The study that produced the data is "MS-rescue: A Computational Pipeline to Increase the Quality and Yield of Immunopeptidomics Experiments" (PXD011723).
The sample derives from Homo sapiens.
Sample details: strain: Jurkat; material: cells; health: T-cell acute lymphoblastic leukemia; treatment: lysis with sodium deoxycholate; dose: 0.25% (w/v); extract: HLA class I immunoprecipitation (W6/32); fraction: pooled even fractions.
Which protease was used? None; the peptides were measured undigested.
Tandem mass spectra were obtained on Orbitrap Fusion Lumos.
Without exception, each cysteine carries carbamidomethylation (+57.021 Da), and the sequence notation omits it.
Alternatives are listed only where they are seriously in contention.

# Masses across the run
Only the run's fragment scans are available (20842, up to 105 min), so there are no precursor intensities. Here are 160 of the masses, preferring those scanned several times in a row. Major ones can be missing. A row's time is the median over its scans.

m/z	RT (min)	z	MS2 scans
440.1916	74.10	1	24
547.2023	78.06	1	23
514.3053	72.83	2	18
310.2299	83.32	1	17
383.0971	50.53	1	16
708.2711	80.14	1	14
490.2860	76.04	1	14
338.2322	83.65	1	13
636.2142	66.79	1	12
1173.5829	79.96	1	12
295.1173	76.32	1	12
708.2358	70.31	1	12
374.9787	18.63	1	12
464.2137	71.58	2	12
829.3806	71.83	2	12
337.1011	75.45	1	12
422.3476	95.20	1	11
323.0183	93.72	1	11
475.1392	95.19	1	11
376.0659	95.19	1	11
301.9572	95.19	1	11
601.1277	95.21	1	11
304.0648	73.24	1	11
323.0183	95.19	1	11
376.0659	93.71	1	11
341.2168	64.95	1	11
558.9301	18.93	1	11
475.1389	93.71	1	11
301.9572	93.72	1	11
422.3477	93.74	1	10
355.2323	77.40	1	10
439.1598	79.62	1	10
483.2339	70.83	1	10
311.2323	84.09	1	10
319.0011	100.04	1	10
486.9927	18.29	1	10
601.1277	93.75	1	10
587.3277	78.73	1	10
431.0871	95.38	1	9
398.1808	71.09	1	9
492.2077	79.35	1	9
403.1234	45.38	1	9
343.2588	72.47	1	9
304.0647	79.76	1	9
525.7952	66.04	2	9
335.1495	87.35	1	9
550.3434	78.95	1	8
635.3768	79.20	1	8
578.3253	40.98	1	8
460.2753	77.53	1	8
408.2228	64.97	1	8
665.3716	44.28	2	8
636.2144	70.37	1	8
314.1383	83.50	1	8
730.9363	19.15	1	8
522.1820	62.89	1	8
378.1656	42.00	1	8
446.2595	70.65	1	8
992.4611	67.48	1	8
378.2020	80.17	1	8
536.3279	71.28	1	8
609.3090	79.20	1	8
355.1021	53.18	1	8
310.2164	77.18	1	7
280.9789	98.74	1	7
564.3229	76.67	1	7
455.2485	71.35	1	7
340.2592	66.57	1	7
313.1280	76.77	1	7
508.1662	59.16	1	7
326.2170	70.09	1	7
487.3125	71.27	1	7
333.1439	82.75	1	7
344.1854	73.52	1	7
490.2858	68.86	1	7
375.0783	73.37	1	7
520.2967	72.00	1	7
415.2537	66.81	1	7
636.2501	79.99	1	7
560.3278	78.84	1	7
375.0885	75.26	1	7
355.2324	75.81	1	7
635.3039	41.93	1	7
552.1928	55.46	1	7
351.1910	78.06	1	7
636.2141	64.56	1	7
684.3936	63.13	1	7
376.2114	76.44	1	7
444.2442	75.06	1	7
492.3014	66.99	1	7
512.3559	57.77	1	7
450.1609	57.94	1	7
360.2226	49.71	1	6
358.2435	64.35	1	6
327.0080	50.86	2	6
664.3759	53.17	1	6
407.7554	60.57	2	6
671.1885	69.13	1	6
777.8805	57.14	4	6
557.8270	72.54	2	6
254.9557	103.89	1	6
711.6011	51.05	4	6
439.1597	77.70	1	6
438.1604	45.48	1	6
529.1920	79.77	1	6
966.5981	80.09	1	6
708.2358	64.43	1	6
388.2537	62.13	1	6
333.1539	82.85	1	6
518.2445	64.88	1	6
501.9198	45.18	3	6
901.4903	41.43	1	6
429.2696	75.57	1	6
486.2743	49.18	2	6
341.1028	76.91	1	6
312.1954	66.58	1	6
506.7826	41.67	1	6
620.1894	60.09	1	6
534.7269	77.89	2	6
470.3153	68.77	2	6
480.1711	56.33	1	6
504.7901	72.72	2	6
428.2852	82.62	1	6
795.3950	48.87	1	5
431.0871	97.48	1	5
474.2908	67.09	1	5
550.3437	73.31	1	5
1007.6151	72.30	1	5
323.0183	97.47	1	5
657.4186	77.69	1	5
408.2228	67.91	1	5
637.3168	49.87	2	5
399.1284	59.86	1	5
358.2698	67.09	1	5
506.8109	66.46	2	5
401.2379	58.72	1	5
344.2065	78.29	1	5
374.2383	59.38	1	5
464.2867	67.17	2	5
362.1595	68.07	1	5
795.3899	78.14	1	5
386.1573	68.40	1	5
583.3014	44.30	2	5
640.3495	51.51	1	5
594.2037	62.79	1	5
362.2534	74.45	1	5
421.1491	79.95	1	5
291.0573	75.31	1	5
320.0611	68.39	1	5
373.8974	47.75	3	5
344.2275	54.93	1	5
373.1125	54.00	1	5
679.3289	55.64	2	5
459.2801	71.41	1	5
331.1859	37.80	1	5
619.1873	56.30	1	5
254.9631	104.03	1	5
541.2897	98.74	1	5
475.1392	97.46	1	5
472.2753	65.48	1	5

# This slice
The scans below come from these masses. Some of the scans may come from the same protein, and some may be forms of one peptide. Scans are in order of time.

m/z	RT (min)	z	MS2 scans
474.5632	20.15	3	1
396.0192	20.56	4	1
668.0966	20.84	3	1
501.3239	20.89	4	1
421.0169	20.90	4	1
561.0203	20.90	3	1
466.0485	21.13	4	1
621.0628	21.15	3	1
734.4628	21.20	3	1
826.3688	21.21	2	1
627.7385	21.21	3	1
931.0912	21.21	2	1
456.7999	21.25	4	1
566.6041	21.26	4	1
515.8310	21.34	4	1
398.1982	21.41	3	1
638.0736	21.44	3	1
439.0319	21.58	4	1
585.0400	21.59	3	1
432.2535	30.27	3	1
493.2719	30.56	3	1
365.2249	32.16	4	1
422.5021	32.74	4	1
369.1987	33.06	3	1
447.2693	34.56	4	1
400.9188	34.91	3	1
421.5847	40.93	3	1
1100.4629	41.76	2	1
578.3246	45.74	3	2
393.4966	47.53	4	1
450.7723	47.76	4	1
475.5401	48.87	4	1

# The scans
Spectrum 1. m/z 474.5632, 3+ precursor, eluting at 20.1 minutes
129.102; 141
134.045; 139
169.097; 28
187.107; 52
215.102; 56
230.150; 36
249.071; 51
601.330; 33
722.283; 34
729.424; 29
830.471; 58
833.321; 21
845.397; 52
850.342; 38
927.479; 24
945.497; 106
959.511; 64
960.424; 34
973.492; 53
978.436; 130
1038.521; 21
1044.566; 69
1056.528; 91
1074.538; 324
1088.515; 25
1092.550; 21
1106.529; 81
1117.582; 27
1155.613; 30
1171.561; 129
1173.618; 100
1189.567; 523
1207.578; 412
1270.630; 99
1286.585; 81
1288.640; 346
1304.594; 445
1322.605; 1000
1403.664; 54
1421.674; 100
Candidate: VDTKKQKTDEDD, 99%
From: Prothymosin alpha (PTMA, P06454)
What each peak is:
- 134.05: y1
- 187.11: a2
- 215.10: b2
- 230.15: TK internal
- 249.07: y2
- 722.28: y6
- 833.32: y7-NH3
- 850.34: y7
- 960.42: y8-H2O
- 978.44: y8
- 1044.57: b9
- 1088.52: y9-H2O
- 1106.53: y9
- 1173.62: b10
- 1189.57: y10-H2O
- 1207.58: y10
- 1270.63: b11-H2O
- 1288.64: b11
- 1304.59: y11-H2O
- 1322.61: y11
- 1421.67: precursor

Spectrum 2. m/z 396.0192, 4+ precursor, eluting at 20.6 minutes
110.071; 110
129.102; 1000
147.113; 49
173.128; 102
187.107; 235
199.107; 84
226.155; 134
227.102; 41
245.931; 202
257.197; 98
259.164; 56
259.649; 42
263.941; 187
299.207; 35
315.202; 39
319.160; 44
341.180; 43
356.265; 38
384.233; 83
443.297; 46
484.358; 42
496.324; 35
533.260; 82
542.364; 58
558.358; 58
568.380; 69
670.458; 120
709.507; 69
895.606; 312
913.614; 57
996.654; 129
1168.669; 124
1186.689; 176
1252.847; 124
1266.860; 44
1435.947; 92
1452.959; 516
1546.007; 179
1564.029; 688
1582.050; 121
Candidate: KSIKKTPKKVKKPA, 99%
From: Histone H1.3 (H1-3, P16402)
What each peak is:
- 187.11: y2
- 199.11: b2-NH3
- 299.21: y8+++
- 315.20: y3
- 356.27: KKV internal
- 443.30: y4
- 484.36: KKVK internal
- 542.36: y5
- 568.38: b5-NH3
- 670.46: y6
- 709.51: PKKVKK internal
- 895.61: y8
- 996.65: y9
- 1252.85: y11
- 1266.86: b11
- 1452.96: y13

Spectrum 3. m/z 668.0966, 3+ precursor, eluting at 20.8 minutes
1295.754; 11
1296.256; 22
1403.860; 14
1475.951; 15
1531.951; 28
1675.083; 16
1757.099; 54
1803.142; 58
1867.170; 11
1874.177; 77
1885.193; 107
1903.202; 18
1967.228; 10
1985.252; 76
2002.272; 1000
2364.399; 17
Candidate: KAGAAKPRKPAGAAKKPKKV, 90%
From: Histone H1.3 (H1-3, P16402)
What each peak is:
- 1403.86: b15
- 1475.95: y14
- 1531.95: b16
- 1675.08: y16
- 1757.10: b18
- 1803.14: y18
- 1867.17: b19-H2O
- 1874.18: y19
- 1885.19: b19
- 2002.27: precursor

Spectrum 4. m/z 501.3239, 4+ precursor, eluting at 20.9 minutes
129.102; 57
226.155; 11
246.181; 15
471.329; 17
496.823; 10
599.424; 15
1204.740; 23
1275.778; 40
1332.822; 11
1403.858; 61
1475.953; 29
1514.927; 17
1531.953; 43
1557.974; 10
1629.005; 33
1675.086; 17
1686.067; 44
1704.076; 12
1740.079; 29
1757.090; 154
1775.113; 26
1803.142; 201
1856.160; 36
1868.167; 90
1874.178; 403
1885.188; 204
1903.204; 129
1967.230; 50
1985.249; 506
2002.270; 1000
The same neutral mass as scan 3, at another charge and at about the same time. Recurring here: that scan's b15, b16, b18, b19, y14, y16, y18 and y19.
Candidate: KAGAAKPRKPAGAAKKPKKV, 99%
From: Histone H1.3 (H1-3, P16402)
What each peak is:
- 226.16: KP internal
- 246.18: y2
- 471.33: y4
- 496.82: precursor-H2O++++
- 599.42: y5
- 1403.86: b15
- 1475.95: y14
- 1514.93: b16-NH3
- 1531.95: b16
- 1629.01: b17
- 1675.09: y16
- 1740.08: b18-NH3
- 1757.09: b18
- 1803.14: y18
- 1868.17: b19-NH3
- 1874.18: y19
- 1885.19: b19
- 2002.27: precursor

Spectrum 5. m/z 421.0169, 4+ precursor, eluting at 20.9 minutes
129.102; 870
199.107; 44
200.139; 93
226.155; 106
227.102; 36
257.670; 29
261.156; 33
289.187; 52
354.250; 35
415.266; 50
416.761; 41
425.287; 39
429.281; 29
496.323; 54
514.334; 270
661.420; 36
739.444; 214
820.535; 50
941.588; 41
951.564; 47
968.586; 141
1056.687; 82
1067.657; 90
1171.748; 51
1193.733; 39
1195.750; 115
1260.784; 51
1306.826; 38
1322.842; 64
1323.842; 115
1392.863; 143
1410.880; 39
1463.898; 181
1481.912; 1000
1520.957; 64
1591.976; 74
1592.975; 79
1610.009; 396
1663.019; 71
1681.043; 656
Candidate: AKSAKKVKTPQPKKAA, 99%
From: Histone H1.3 (H1-3, P16402)
What each peak is:
- 199.11: TP internal
- 200.14: b2
- 226.16: PK internal
- 257.67: y5++
- 289.19: y3
- 354.25: PKK internal
- 415.27: KSAK internal
- 416.76: precursor-NH3++++
- 425.29: PKKA internal
- 514.33: y5
- 739.44: y7
- 951.56: y9-NH3
- 968.59: y9
- 1067.66: y10
- 1195.75: y11
- 1306.83: y12-NH3
- 1323.84: y12
- 1392.86: b13
- 1463.90: y14-H2O
- 1481.91: y14
- 1520.96: b14
- 1592.98: y15-NH3
- 1610.01: y15
- 1681.04: precursor

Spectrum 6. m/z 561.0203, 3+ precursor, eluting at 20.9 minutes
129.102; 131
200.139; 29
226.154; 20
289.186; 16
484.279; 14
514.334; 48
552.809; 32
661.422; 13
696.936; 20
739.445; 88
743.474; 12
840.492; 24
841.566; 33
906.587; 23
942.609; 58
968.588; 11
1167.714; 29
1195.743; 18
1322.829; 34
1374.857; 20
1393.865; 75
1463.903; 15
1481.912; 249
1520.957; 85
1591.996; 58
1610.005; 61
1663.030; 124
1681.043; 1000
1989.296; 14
Same neutral mass as scan 5, in a different charge state and at about the same time. Shared peaks include scan 5's b14, y3, y5, y7, y9, y11, y14 and y15.
Candidate: AKSAKKVKTPQPKKAA, 99%
From: Histone H1.3 (H1-3, P16402)
What each peak is:
- 200.14: b2
- 289.19: y3
- 514.33: y5
- 696.94: b13++
- 739.45: y7
- 840.49: y8
- 841.57: b8
- 942.61: b9
- 968.59: y9
- 1167.71: b11
- 1195.74: y11
- 1374.86: b13-H2O
- 1463.90: y14-H2O
- 1481.91: y14
- 1520.96: b14
- 1592.00: b15
- 1610.01: y15
- 1681.04: precursor

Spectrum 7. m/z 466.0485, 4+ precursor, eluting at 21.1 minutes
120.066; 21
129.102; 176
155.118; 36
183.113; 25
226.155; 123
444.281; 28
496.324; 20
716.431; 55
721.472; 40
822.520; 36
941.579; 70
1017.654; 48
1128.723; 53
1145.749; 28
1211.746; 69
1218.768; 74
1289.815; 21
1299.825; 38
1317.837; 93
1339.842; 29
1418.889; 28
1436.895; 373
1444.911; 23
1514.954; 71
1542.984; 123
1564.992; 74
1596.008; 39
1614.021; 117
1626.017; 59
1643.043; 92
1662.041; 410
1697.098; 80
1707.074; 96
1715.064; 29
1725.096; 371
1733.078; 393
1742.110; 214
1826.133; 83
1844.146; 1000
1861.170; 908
Candidate: KAPKPKAAKPKSGKPKVT, 99%
From: Histone H1.3 (H1-3, P16402)
What each peak is:
- 120.07: y1
- 183.11: b2-NH3
- 226.16: PK internal
- 444.28: y4
- 496.32: PKAAK internal
- 716.43: y7
- 721.47: b7
- 822.52: y16-H2O++
- 941.58: y9
- 1017.65: b10
- 1128.72: b11-NH3
- 1145.75: b11
- 1211.75: y12
- 1289.82: b13
- 1339.84: y13
- 1418.89: y14-H2O
- 1436.90: y14
- 1514.95: b15
- 1564.99: y15
- 1626.02: b16-NH3
- 1643.04: b16
- 1662.04: y16
- 1715.06: y17-H2O
- 1725.10: b17-NH3
- 1733.08: y17
- 1742.11: b17
- 1861.17: precursor

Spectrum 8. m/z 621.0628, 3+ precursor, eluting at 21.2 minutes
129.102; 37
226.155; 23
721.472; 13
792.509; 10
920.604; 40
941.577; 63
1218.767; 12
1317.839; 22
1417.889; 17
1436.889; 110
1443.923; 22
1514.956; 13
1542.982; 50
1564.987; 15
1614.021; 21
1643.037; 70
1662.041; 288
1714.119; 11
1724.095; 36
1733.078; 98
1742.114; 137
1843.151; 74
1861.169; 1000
The same neutral mass as scan 7, in a different charge state and at about the same time. Recurring here: scan 7's b15, b16, b17, y9, y14, y15, y16 and y17.
Candidate: KAPKPKAAKPKSGKPKVT, 99%
From: Histone H1.3 (H1-3, P16402)
What each peak is:
- 226.16: PK internal
- 721.47: b7
- 792.51: b8
- 920.60: b9
- 941.58: y9
- 1417.89: b14
- 1436.89: y14
- 1514.96: b15
- 1564.99: y15
- 1643.04: b16
- 1662.04: y16
- 1714.12: a17
- 1724.10: b17-H2O
- 1733.08: y17
- 1742.11: b17
- 1861.17: precursor

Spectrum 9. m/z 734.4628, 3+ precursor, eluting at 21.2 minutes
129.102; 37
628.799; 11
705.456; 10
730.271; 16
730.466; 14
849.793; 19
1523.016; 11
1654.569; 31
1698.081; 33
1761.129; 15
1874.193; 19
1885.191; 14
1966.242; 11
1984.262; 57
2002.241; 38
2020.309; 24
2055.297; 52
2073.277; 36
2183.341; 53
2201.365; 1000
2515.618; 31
Relative to scan 3, the neutral mass is about 199.10 Da heavier. The peaks in common include scan 3's b19. Moved by the same mass: scan 3's y16 to 1874.19 (y19 here), y18 to 2002.24 (y21 here), y19 to 2073.28 (y22 here).
Candidate: KAGAAKPRKPAGAAKKPKKVAGA, 90%
From: Histone H1.3 (H1-3, P16402)
What each peak is:
- 1874.19: y19
- 1885.19: b19
- 1966.24: b20-H2O
- 1984.26: b20
- 2002.24: y21
- 2055.30: b21
- 2073.28: y22
- 2201.37: precursor

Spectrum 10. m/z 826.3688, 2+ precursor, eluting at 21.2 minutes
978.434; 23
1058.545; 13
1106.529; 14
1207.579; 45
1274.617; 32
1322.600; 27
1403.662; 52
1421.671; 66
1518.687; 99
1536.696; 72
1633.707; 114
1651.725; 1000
Relative to scan 1, this peptide measures about 230.06 Da heavier. Shared peaks include that scan's y8, y9, y10 and y11. Shifted by that mass: scan 1's b9 to 1274.62 (b11 here), b10 to 1403.66 (b12 here), b11 to 1518.69 (b13 here).
Candidate: DDVDTKKQKTDEDD, 99%
From: Prothymosin alpha (PTMA, P06454)
What each peak is:
- 978.43: y8
- 1058.55: b9
- 1106.53: y9
- 1207.58: y10
- 1274.62: b11
- 1322.60: y11
- 1403.66: b12
- 1421.67: y12
- 1518.69: b13
- 1536.70: y13
- 1651.73: precursor

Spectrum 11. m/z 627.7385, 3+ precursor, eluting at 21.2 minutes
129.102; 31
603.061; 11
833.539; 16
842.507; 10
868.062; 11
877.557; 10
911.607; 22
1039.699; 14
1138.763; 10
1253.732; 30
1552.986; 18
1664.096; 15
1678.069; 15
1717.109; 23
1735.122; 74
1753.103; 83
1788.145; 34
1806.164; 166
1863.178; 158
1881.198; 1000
Relative to scan 2, this peptide measures about 300.15 Da heavier. Moved by the same mass: that scan's y5 to 842.51 (y9 here), y11 to 1552.99 (y15 here), y13 to 1753.10 (y17 here).
Candidate: KSIKKTPKKVKKPATAAG, 99%
From: Histone H1.3 (H1-3, P16402)
What each peak is:
- 833.54: y16++
- 842.51: y9
- 868.06: b16++
- 911.61: b8
- 1039.70: b9
- 1138.76: b10
- 1552.99: y15
- 1664.10: b15
- 1717.11: b16-H2O
- 1735.12: b16
- 1753.10: y17
- 1788.15: b17-H2O
- 1806.16: b17
- 1881.20: precursor

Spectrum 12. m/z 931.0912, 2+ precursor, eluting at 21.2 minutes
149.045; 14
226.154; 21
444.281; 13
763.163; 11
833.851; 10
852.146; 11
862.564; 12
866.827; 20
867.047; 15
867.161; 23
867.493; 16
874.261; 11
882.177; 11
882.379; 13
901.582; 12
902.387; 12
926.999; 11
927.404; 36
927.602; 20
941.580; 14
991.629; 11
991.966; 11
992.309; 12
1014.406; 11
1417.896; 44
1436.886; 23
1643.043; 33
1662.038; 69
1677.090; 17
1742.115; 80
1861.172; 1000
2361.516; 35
Same neutral mass as scan 8, at another charge and at about the same time. Recurring here: that scan's b14, b16, b17, y9, y14 and y16.
Candidate: KAPKPKAAKPKSGKPKVT, 90%
From: Histone H1.3 (H1-3, P16402)
What each peak is:
- 444.28: y4
- 867.05: y17++
- 941.58: y9
- 1417.90: b14
- 1436.89: y14
- 1643.04: b16
- 1662.04: y16
- 1742.12: b17
- 1861.17: precursor

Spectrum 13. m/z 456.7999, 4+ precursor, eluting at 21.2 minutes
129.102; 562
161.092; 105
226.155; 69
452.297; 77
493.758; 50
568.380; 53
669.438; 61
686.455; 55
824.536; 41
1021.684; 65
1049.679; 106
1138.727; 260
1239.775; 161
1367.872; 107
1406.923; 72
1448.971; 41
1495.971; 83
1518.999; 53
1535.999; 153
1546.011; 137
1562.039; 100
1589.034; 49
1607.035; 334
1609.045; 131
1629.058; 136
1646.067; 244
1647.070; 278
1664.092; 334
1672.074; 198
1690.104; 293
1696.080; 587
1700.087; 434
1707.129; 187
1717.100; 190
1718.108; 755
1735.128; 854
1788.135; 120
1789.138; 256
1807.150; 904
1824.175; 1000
Against scan 11, the neutral mass is about 57.02 Da lighter. The peaks in common include that scan's b15 and b16. Shifted by that mass: that scan's y15 to 1495.97 (y14 here), y17 to 1696.08 (y16 here).
Candidate: KSIKKTPKKVKKPATAA, 99%
From: Histone H1.3 (H1-3, P16402)
What each peak is:
- 161.09: y2
- 226.16: PK internal
- 452.30: precursor-H2O++++
- 568.38: b5-NH3
- 686.46: b6
- 1021.68: b9-H2O
- 1138.73: y11
- 1239.78: y12
- 1367.87: y13
- 1495.97: y14
- 1546.01: b14-NH3
- 1609.05: y15
- 1646.07: b15-H2O
- 1647.07: b15-NH3
- 1664.09: b15
- 1696.08: y16
- 1707.13: a16
- 1718.11: b16-NH3
- 1735.13: b16
- 1824.18: precursor

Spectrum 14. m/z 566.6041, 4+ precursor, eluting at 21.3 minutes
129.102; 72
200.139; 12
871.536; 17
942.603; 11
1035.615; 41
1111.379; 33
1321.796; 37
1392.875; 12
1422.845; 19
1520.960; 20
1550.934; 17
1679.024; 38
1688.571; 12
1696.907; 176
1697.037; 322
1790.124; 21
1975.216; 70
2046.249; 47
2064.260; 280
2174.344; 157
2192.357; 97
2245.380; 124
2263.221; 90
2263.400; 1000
Against scan 6, this peptide measures about 582.35 Da heavier. Shared peaks include scan 6's b2, b9 and b14. Shifted by that mass: that scan's b15 to 2174.34 (b21 here), y3 to 871.54 (y9 here), y7 to 1321.80 (y13 here), y8 to 1422.85 (y14 here), y9 to 1550.93 (y15 here).
Candidate: AKSAKKVKTPQPKKAAKSPAKA, 90%
From: Histone H1.3 (H1-3, P16402)
What each peak is:
- 200.14: b2
- 871.54: y9
- 942.60: b9
- 1321.80: y13
- 1392.88: b13
- 1422.85: y14
- 1520.96: b14
- 1550.93: y15
- 1975.22: b19
- 2046.25: b20
- 2064.26: y20
- 2174.34: b21
- 2192.36: y21
- 2263.40: precursor

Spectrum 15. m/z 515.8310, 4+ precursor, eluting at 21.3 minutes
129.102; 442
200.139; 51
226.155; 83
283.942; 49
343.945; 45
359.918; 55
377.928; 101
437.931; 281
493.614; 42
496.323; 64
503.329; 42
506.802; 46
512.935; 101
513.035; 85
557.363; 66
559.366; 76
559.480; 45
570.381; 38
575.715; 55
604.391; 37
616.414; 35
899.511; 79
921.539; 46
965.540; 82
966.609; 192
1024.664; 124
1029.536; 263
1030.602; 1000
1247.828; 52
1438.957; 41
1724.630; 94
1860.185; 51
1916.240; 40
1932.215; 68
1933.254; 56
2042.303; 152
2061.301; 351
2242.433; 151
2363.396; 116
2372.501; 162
Candidate: KAKAPKPKAAKPKSGKPKVT, 60%
From: Histone H1.3 (H1-3, P16402), if the peptide is right
What each peak is:
- 200.14: b2
- 496.32: b5
- 966.61: y19++
- 1932.22: y19

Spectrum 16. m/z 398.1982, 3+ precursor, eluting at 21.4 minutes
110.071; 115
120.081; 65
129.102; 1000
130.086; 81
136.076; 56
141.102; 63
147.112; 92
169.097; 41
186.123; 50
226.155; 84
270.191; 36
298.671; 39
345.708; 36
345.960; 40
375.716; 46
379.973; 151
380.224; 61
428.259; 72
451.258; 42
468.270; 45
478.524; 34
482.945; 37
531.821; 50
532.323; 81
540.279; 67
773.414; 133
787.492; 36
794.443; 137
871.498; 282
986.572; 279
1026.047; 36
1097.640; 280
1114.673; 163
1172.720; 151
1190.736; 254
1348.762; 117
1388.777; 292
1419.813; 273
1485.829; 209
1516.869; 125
Candidate: no reliable match

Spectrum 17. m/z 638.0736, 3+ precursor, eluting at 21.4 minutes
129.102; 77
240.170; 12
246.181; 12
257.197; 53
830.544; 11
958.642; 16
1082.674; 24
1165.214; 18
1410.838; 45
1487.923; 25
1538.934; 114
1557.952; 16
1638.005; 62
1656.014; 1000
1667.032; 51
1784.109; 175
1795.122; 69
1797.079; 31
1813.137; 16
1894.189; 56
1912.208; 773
Candidate: KKPATAAGTKKVAKSAKKV, 90%
From: Histone H1.3 (H1-3, P16402)
What each peak is:
- 129.10: b2++
- 240.17: b2-NH3
- 246.18: y2
- 257.20: b2
- 830.54: y8
- 958.64: y9
- 1082.67: b11
- 1487.92: y15
- 1538.93: b16
- 1638.01: y17-H2O
- 1656.01: y17
- 1667.03: b17
- 1784.11: y18
- 1795.12: b18
- 1912.21: precursor

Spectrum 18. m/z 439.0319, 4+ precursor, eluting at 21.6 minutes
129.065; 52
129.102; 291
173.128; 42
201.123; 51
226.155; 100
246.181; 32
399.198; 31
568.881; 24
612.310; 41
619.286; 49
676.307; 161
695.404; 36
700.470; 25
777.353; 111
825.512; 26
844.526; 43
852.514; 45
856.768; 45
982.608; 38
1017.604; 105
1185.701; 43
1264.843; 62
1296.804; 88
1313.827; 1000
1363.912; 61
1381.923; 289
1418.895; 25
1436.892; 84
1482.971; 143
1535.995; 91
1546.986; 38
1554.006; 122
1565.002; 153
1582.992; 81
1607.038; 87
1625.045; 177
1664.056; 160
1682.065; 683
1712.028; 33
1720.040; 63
Candidate: AGAATPKKSIKKTPKKV, 90%
From: Histone H1.3 (H1-3, P16402)
What each peak is:
- 129.07: b2
- 246.18: y2
- 700.47: y6
- 1363.91: y12-H2O
- 1381.92: y12
- 1482.97: y13
- 1536.00: y14-H2O
- 1554.01: y14
- 1607.04: y15-H2O
- 1625.05: y15
- 1664.06: y16-H2O
- 1682.07: y16

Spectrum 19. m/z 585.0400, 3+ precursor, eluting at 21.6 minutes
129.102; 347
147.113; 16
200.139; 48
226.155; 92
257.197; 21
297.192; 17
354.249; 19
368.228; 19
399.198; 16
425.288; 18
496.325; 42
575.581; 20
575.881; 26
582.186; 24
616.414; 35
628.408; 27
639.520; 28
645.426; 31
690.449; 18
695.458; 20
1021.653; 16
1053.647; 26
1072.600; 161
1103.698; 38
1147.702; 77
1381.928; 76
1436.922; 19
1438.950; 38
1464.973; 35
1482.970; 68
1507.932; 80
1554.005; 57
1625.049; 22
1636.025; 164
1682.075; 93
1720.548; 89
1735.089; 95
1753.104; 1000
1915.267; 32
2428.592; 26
Same neutral mass as scan 18, at another charge and at about the same time. The peaks in common include scan 18's y12, y13, y14, y15 and y16.
Candidate: AGAATPKKSIKKTPKKV, 99%
From: Histone H1.3 (H1-3, P16402)
What each peak is:
- 354.25: PKK internal
- 1053.65: b11
- 1381.93: y12
- 1464.97: y13-H2O
- 1482.97: y13
- 1507.93: b15
- 1554.01: y14
- 1625.05: y15
- 1636.03: b16
- 1682.08: y16
- 1753.10: precursor

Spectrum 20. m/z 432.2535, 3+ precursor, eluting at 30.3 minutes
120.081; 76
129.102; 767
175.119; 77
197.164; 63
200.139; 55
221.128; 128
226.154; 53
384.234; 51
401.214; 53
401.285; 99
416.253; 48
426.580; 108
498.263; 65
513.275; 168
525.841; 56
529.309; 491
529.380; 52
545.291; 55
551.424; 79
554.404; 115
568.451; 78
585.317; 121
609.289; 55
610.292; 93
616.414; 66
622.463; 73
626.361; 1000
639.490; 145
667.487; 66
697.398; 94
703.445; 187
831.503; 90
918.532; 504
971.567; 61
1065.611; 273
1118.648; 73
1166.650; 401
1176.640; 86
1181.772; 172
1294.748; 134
Candidate: KTFSQSSKLIR, 99%
From: Zinc finger protein 397 (ZNF397, Q8NF99)
What each peak is:
- 120.08: F immonium
- 175.12: y1
- 401.29: y3
- 416.25: y7++
- 426.58: precursor-NH3+++
- 529.38: y4
- 616.41: y5
- 703.45: y6
- 831.50: y7
- 918.53: y8
- 1065.61: y9
- 1166.65: y10
- 1294.75: precursor

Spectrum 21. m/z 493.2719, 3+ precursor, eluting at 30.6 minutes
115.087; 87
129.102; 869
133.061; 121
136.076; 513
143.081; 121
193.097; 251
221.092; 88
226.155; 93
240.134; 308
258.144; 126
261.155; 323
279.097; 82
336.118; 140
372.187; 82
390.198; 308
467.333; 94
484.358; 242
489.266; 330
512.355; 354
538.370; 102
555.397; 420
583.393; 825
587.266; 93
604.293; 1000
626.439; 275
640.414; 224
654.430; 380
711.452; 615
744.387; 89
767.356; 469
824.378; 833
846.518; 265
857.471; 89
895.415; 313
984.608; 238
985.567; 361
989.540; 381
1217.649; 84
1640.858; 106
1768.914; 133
Candidate: KKALAAAGYDVEKN, 99%
From: Histone H1.3 (H1-3, P16402) (or a close relative)
What each peak is:
- 115.09: AA-CO internal
- 129.10: b2++
- 133.06: y1
- 136.08: Y immonium
- 143.08: AA internal
- 193.10: GY-CO internal
- 221.09: GY internal
- 240.13: EK-H2O internal
- 258.14: EK internal
- 261.16: y2
- 279.10: YD internal
- 336.12: GYD internal
- 372.19: y3-H2O
- 390.20: y3
- 484.36: a5
- 489.27: y4
- 512.36: b5
- 555.40: a6
- 583.39: b6
- 587.27: y5-NH3
- 604.29: y5
- 654.43: b7
- 711.45: b8
- 767.36: y6
- 824.38: y7
- 895.42: y8
- 989.54: b10
- 1217.65: b12

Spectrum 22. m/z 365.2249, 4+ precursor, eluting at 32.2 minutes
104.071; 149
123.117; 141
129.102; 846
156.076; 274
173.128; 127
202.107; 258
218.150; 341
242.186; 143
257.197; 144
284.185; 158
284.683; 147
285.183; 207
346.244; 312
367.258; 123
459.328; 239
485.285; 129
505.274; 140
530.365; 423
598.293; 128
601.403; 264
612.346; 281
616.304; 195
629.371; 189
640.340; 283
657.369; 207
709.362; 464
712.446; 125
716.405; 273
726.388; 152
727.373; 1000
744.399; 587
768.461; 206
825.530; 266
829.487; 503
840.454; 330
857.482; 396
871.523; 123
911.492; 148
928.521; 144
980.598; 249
Candidate: KERSGVSLAALKKA, 99%
From: Histone H1.3 (H1-3, P16402) (or a close relative)
What each peak is:
- 218.15: y2
- 242.19: LK internal
- 257.20: KK internal
- 346.24: y3
- 459.33: y4
- 530.37: y5
- 601.40: y6
- 629.37: a6
- 640.34: b6-NH3
- 657.37: b6
- 716.41: a7
- 726.39: b7-H2O
- 727.37: b7-NH3
- 744.40: b7
- 829.49: a8
- 840.45: b8-NH3
- 857.48: b8
- 911.49: b9-NH3
- 928.52: b9

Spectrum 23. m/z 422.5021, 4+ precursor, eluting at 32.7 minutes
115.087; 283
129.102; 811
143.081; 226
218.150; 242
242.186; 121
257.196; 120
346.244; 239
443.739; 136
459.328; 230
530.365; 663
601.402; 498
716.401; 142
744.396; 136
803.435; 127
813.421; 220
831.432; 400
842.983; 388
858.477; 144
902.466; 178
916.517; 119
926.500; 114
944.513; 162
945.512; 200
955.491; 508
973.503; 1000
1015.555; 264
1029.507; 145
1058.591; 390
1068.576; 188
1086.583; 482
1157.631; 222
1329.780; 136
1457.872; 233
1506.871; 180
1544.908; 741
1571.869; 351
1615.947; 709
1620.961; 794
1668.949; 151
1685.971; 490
Relative to scan 22, the neutral mass is about 229.11 Da heavier. Shared peaks include scan 22's y2, y3, y4, y5 and y6. Moved by the same mass: that scan's b7 to 973.50 (b10 here), b8 to 1086.58 (b11 here), b9 to 1157.63 (b12 here).
Candidate: AASKERSGVSLAALKKA, 99%
From: Histone H1.3 (H1-3, P16402) (or a close relative)
What each peak is:
- 115.09: a2
- 143.08: b2
- 218.15: y2
- 242.19: LK internal
- 257.20: KK internal
- 346.24: y3
- 443.74: b9++
- 459.33: y4
- 530.37: y5
- 601.40: y6
- 945.51: a10
- 955.49: b10-H2O
- 973.50: b10
- 1058.59: a11
- 1068.58: b11-H2O
- 1086.58: b11
- 1157.63: b12
- 1329.78: y13
- 1457.87: y14
- 1544.91: y15
- 1615.95: y16

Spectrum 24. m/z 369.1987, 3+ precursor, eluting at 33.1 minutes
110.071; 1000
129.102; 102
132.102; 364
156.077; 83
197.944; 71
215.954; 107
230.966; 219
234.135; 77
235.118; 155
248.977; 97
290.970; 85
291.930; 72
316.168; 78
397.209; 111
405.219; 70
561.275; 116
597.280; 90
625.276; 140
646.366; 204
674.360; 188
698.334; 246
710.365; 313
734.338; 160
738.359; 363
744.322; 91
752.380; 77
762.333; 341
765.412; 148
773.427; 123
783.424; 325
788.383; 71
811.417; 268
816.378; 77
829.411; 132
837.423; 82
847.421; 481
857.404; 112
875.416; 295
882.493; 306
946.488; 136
Candidate: HPDKM[Oxidation]HLVL, 99%
From: tRNA N(3)-cytidine methyltransferase METTL6 (METTL6, Q8TCB7)
What each peak is:
- 110.07: H immonium
- 132.10: y1
- 235.12: b2
- 561.28: b5-CH4SO
- 597.28: a5
- 625.28: b5
- 698.33: b6-CH4SO
- 734.34: a6
- 738.36: PDKM[Oxidation]HL internal
- 744.32: b6-H2O
- 762.33: b6
- 811.42: b7-CH4SO
- 847.42: a7
- 857.40: b7-H2O
- 875.42: b7

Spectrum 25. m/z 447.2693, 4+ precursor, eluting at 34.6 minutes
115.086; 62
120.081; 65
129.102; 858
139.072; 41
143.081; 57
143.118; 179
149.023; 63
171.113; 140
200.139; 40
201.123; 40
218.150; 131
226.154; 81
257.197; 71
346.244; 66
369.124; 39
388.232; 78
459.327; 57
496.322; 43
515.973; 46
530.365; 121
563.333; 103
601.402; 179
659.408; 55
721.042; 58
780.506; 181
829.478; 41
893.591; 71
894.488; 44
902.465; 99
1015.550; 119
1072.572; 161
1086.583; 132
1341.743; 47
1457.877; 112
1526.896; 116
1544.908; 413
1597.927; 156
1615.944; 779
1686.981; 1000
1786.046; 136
Relative to scan 23, the neutral mass is about 99.07 Da heavier. The peaks in common include scan 23's y2, y3, y4, y5, y6, y14, y15 and y16. Shifted by that mass: that scan's b10 to 1072.57 (b11 here).
Candidate: VAASKERSGVSLAALKKA, 99%
From: Histone H1.3 (H1-3, P16402) (or a close relative)
What each peak is:
- 115.09: AA-CO internal
- 143.08: AA internal
- 143.12: a2
- 171.11: b2
- 200.14: y2-H2O
- 201.12: y2-NH3
- 218.15: y2
- 257.20: KK internal
- 346.24: y3
- 459.33: y4
- 530.37: y5
- 601.40: y6
- 1072.57: b11
- 1457.88: y14
- 1526.90: y15-H2O
- 1544.91: y15
- 1597.93: y16-H2O
- 1615.94: y16
- 1686.98: y17
- 1786.05: precursor

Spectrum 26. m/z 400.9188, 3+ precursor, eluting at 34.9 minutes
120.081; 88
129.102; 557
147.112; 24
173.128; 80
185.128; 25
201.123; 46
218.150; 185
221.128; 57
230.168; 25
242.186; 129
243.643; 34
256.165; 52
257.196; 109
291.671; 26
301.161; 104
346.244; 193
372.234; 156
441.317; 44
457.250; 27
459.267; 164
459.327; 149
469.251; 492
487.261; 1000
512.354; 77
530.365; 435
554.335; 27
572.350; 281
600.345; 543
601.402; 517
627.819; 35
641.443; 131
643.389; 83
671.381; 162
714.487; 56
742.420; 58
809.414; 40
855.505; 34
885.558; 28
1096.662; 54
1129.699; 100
Compared with scan 22, this peptide measures about 257.14 Da lighter. The peaks in common include that scan's y2, y3, y4, y5 and y6. Moved by the same mass: that scan's b7 to 487.26 (b5 here), b8 to 600.35 (b6 here), b9 to 671.38 (b7 here).
Candidate: RSGVSLAALKKA, 99%
From: Histone H1.3 (H1-3, P16402) (or a close relative)
What each peak is:
- 185.13: LA internal
- 201.12: y2-NH3
- 218.15: y2
- 230.17: y4++
- 242.19: LK internal
- 256.17: LAA internal
- 257.20: KK internal
- 291.67: b6-H2O++
- 301.16: b3
- 346.24: y3
- 441.32: y4-H2O
- 459.27: a5
- 459.33: y4
- 469.25: b5-H2O
- 487.26: b5
- 530.37: y5
- 572.35: a6
- 600.35: b6
- 601.40: y6
- 643.39: a7
- 671.38: b7
- 714.49: y7
- 742.42: b8
- 855.51: b9

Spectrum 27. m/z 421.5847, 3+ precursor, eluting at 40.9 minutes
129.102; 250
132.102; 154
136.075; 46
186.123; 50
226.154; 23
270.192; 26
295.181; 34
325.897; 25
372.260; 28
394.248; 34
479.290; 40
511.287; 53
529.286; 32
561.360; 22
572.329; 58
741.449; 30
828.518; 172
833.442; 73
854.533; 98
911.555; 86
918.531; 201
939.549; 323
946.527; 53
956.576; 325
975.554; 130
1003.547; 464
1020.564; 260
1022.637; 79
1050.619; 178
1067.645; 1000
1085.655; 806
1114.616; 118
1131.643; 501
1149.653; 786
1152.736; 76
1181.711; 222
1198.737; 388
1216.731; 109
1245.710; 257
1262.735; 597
Candidate: RIYRPM[Oxidation]IGKL, 99%
From: 2-5A-dependent ribonuclease (RNASEL, Q05823)
What each peak is:
- 132.10: y1
- 136.08: Y immonium
- 270.19: b2
- 295.18: b4++
- 572.33: b4-NH3
- 833.44: b6
- 918.53: a7
- 939.55: b8-CH4SO
- 946.53: b7
- 975.55: a8
- 1003.55: b8
- 1067.65: b9-CH4SO
- 1114.62: b9-NH3
- 1131.64: b9
- 1262.74: precursor

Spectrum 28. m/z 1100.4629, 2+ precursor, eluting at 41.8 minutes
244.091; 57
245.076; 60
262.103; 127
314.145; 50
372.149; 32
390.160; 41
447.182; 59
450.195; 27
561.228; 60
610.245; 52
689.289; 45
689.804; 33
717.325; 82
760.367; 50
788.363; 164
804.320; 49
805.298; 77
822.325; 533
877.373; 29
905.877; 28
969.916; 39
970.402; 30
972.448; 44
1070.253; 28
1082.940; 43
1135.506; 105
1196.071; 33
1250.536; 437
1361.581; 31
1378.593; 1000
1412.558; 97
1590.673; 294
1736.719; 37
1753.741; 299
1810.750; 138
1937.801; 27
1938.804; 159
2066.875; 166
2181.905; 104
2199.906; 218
Candidate: SSGSQGGRAPSYDQPDYGQQD, 99%
From: TATA-binding protein-associated factor 2N (TAF15, Q92804)
What each peak is:
- 244.09: y2-H2O
- 245.08: y2-NH3
- 262.10: y2
- 314.15: GQQ internal
- 372.15: y3-H2O
- 390.16: y3
- 447.18: b5
- 561.23: b7
- 610.25: y5
- 689.29: PDYGQQ internal
- 689.80: b14++
- 717.33: b8
- 760.37: a9
- 788.36: b9
- 804.32: y7-H2O
- 805.30: y7-NH3
- 822.33: y7
- 877.37: b17++
- 905.88: b18++
- 969.92: b19++
- 972.45: b11
- 1135.51: b12
- 1250.54: b13
- 1361.58: b14-NH3
- 1378.59: b14
- 1412.56: y12
- 1590.67: b16
- 1736.72: b17-NH3
- 1753.74: b17
- 1810.75: b18
- 1938.80: b19
- 2066.88: b20
- 2199.91: precursor

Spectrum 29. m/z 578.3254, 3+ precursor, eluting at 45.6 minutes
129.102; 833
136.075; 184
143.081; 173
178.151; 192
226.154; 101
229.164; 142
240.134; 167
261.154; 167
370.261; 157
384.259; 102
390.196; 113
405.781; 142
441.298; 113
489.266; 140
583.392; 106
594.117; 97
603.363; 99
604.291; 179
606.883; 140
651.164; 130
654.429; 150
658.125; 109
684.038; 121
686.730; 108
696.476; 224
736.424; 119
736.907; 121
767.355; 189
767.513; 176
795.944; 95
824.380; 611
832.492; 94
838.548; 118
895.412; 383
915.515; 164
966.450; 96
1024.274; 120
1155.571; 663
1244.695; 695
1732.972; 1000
Relative to scan 21, this peptide measures about 255.16 Da heavier. Recurring here: that scan's y2, y3, y4, y5, y6, y7 and y8. Shifted by that mass: that scan's b5 to 767.51 (b8 here), b6 to 838.55 (b9 here), b10 to 1244.70 (b13 here).
Candidate: AALKKALAAAGYDVEKN, 99%
From: Histone H1.3 (H1-3, P16402) (or a close relative)
What each peak is:
- 136.08: Y immonium
- 143.08: b2
- 261.15: y2
- 384.26: b4
- 390.20: y3
- 489.27: y4
- 583.39: b6
- 604.29: y5
- 696.48: b7
- 736.91: b15++
- 767.36: y6
- 767.51: b8
- 795.94: y15++
- 824.38: y7
- 838.55: b9
- 895.41: y8
- 966.45: y9
- 1244.70: b13

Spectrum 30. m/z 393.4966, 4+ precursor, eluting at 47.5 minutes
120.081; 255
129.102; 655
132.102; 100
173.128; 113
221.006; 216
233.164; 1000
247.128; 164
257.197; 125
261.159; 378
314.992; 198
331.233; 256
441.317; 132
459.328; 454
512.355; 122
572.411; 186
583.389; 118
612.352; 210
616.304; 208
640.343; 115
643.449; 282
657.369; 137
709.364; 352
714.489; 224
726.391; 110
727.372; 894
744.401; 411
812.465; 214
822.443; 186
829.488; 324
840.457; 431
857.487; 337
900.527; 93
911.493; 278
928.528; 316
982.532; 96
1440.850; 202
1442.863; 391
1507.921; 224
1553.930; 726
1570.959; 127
Compared with scan 22, the neutral mass is about 113.09 Da heavier. Shared peaks include that scan's b6, b7, b8 and b9. Shifted by that mass: that scan's y2 to 331.23 (y3 here), y3 to 459.33 (y4 here), y4 to 572.41 (y5 here), y5 to 643.45 (y6 here), y6 to 714.49 (y7 here).
Candidate: KERSGVSLAALKKAL, 99%
From: Histone H1.3 (H1-3, P16402) (or a close relative)
What each peak is:
- 132.10: y1
- 257.20: KK internal
- 331.23: y3
- 441.32: y4-H2O
- 459.33: y4
- 572.41: y5
- 612.35: b12-NH3++
- 640.34: b6-NH3
- 643.45: y6
- 657.37: b6
- 714.49: y7
- 726.39: b7-H2O
- 727.37: b7-NH3
- 744.40: b7
- 829.49: a8
- 840.46: b8-NH3
- 857.49: b8
- 900.53: a9
- 911.49: b9-NH3
- 928.53: b9
- 982.53: b10-NH3
- 1442.86: y14
- 1570.96: precursor

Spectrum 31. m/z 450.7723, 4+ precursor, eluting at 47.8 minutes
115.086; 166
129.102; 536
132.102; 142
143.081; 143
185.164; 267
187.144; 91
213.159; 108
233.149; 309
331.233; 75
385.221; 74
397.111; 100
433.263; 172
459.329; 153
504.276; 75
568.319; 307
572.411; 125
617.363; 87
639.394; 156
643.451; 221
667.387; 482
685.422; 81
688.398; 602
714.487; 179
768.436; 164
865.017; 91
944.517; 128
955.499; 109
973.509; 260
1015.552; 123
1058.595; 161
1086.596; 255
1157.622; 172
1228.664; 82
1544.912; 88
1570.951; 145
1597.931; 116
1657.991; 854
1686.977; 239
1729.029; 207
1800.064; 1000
Compared with scan 23, the neutral mass is about 113.08 Da heavier. The peaks in common include that scan's b2, b10, b11 and b12. Moved by the same mass: that scan's y2 to 331.23 (y3 here), y3 to 459.33 (y4 here), y4 to 572.41 (y5 here), y5 to 643.45 (y6 here), y6 to 714.49 (y7 here).
Candidate: AASKERSGVSLAALKKAL, 99%
From: Histone H1.3 (H1-3, P16402) (or a close relative)
What each peak is:
- 115.09: a2
- 132.10: y1
- 143.08: b2
- 331.23: y3
- 459.33: y4
- 572.41: y5
- 643.45: y6
- 714.49: y7
- 865.02: y17++
- 955.50: b10-H2O
- 973.51: b10
- 1058.60: a11
- 1086.60: b11
- 1157.62: b12
- 1228.66: b13
- 1570.95: y15
- 1597.93: b16
- 1657.99: y16
- 1729.03: y17
- 1800.06: precursor

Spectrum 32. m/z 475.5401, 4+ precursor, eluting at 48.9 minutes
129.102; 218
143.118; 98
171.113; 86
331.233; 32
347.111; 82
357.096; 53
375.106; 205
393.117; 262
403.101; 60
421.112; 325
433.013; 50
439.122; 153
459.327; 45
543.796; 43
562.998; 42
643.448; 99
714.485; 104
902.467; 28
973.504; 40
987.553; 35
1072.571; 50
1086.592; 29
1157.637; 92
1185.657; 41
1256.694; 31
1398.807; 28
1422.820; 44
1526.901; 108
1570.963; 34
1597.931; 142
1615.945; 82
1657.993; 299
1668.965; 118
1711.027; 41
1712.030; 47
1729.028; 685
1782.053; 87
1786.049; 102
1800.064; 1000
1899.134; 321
Compared with scan 31, the neutral mass is about 99.07 Da heavier. Shared peaks include that scan's y3, y4, y6, y7, y15, y16 and y17. Shifted by that mass: that scan's b10 to 1072.57 (b11 here), b11 to 1185.66 (b12 here), b12 to 1256.69 (b13 here).
Candidate: VAASKERSGVSLAALKKAL, 99%
From: Histone H1.3 (H1-3, P16402) (or a close relative)
What each peak is:
- 143.12: a2
- 171.11: b2
- 331.23: y3
- 433.01: y17++++
- 459.33: y4
- 643.45: y6
- 714.49: y7
- 1072.57: b11
- 1185.66: b12
- 1256.69: b13
- 1570.96: y15
- 1657.99: y16
- 1711.03: y17-H2O
- 1712.03: y17-H2O isotope
- 1729.03: y17
- 1782.05: y18-H2O
- 1800.06: y18
- 1899.13: precursor

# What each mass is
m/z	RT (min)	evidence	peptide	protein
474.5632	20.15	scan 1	VDTKKQKTDEDD	PTMA
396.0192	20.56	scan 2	KSIKKTPKKVKKPA	H1-3
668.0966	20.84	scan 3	KAGAAKPRKPAGAAKKPKKV	H1-3
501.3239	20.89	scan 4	KAGAAKPRKPAGAAKKPKKV	H1-3
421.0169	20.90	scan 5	AKSAKKVKTPQPKKAA	H1-3
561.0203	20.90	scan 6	AKSAKKVKTPQPKKAA	H1-3
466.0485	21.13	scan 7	KAPKPKAAKPKSGKPKVT	H1-3
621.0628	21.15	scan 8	KAPKPKAAKPKSGKPKVT	H1-3
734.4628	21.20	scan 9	KAGAAKPRKPAGAAKKPKKVAGA	H1-3
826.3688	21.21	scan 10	DDVDTKKQKTDEDD	PTMA
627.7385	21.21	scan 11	KSIKKTPKKVKKPATAAG	H1-3
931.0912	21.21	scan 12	KAPKPKAAKPKSGKPKVT	H1-3
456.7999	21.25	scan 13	KSIKKTPKKVKKPATAA	H1-3
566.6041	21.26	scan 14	AKSAKKVKTPQPKKAAKSPAKA	H1-3
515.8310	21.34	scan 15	KAKAPKPKAAKPKSGKPKVT (uncertain)	H1-3, if the peptide is right
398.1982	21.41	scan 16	unlabelled	-
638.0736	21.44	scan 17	KKPATAAGTKKVAKSAKKV	H1-3
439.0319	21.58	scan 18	AGAATPKKSIKKTPKKV	H1-3
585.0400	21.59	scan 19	AGAATPKKSIKKTPKKV	H1-3
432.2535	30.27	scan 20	KTFSQSSKLIR	ZNF397
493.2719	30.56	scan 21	KKALAAAGYDVEKN	H1-3 (or a close relative)
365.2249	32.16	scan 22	KERSGVSLAALKKA	H1-3 (or a close relative)
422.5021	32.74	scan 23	AASKERSGVSLAALKKA	H1-3 (or a close relative)
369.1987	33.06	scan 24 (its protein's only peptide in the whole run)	HPDKM[Oxidation]HLVL	METTL6 (rests on one peptide)
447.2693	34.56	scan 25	VAASKERSGVSLAALKKA	H1-3 (or a close relative)
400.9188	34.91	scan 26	RSGVSLAALKKA	H1-3 (or a close relative)
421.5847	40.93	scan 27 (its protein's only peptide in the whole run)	RIYRPM[Oxidation]IGKL	RNASEL (rests on one peptide)
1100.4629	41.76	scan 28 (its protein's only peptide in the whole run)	SSGSQGGRAPSYDQPDYGQQD	TAF15 (rests on one peptide)
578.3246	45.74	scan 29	AALKKALAAAGYDVEKN	H1-3 (or a close relative)
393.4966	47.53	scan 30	KERSGVSLAALKKAL	H1-3 (or a close relative)
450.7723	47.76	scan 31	AASKERSGVSLAALKKAL	H1-3 (or a close relative)
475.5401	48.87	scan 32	VAASKERSGVSLAALKKAL	H1-3 (or a close relative)

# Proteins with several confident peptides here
- Scans 1 and 10: 2 peptides of Prothymosin alpha (PTMA, P06454). These scans cover residues 98-111 of its 111 residues.
- Scans 2, 3, 4, 5, 6, 7, 8, 9, 11, 12, 13, 14, 17, 18, 19, 21, 22, 23, 25, 26, 29, 30, 31 and 32: 19 peptides of Histone H1.3 (H1-3, P16402). These scans cover residues 49-77 and 123-211 of its 221 residues. 9 of the peptides could also come from a close relative. Scan 15 may belong here too.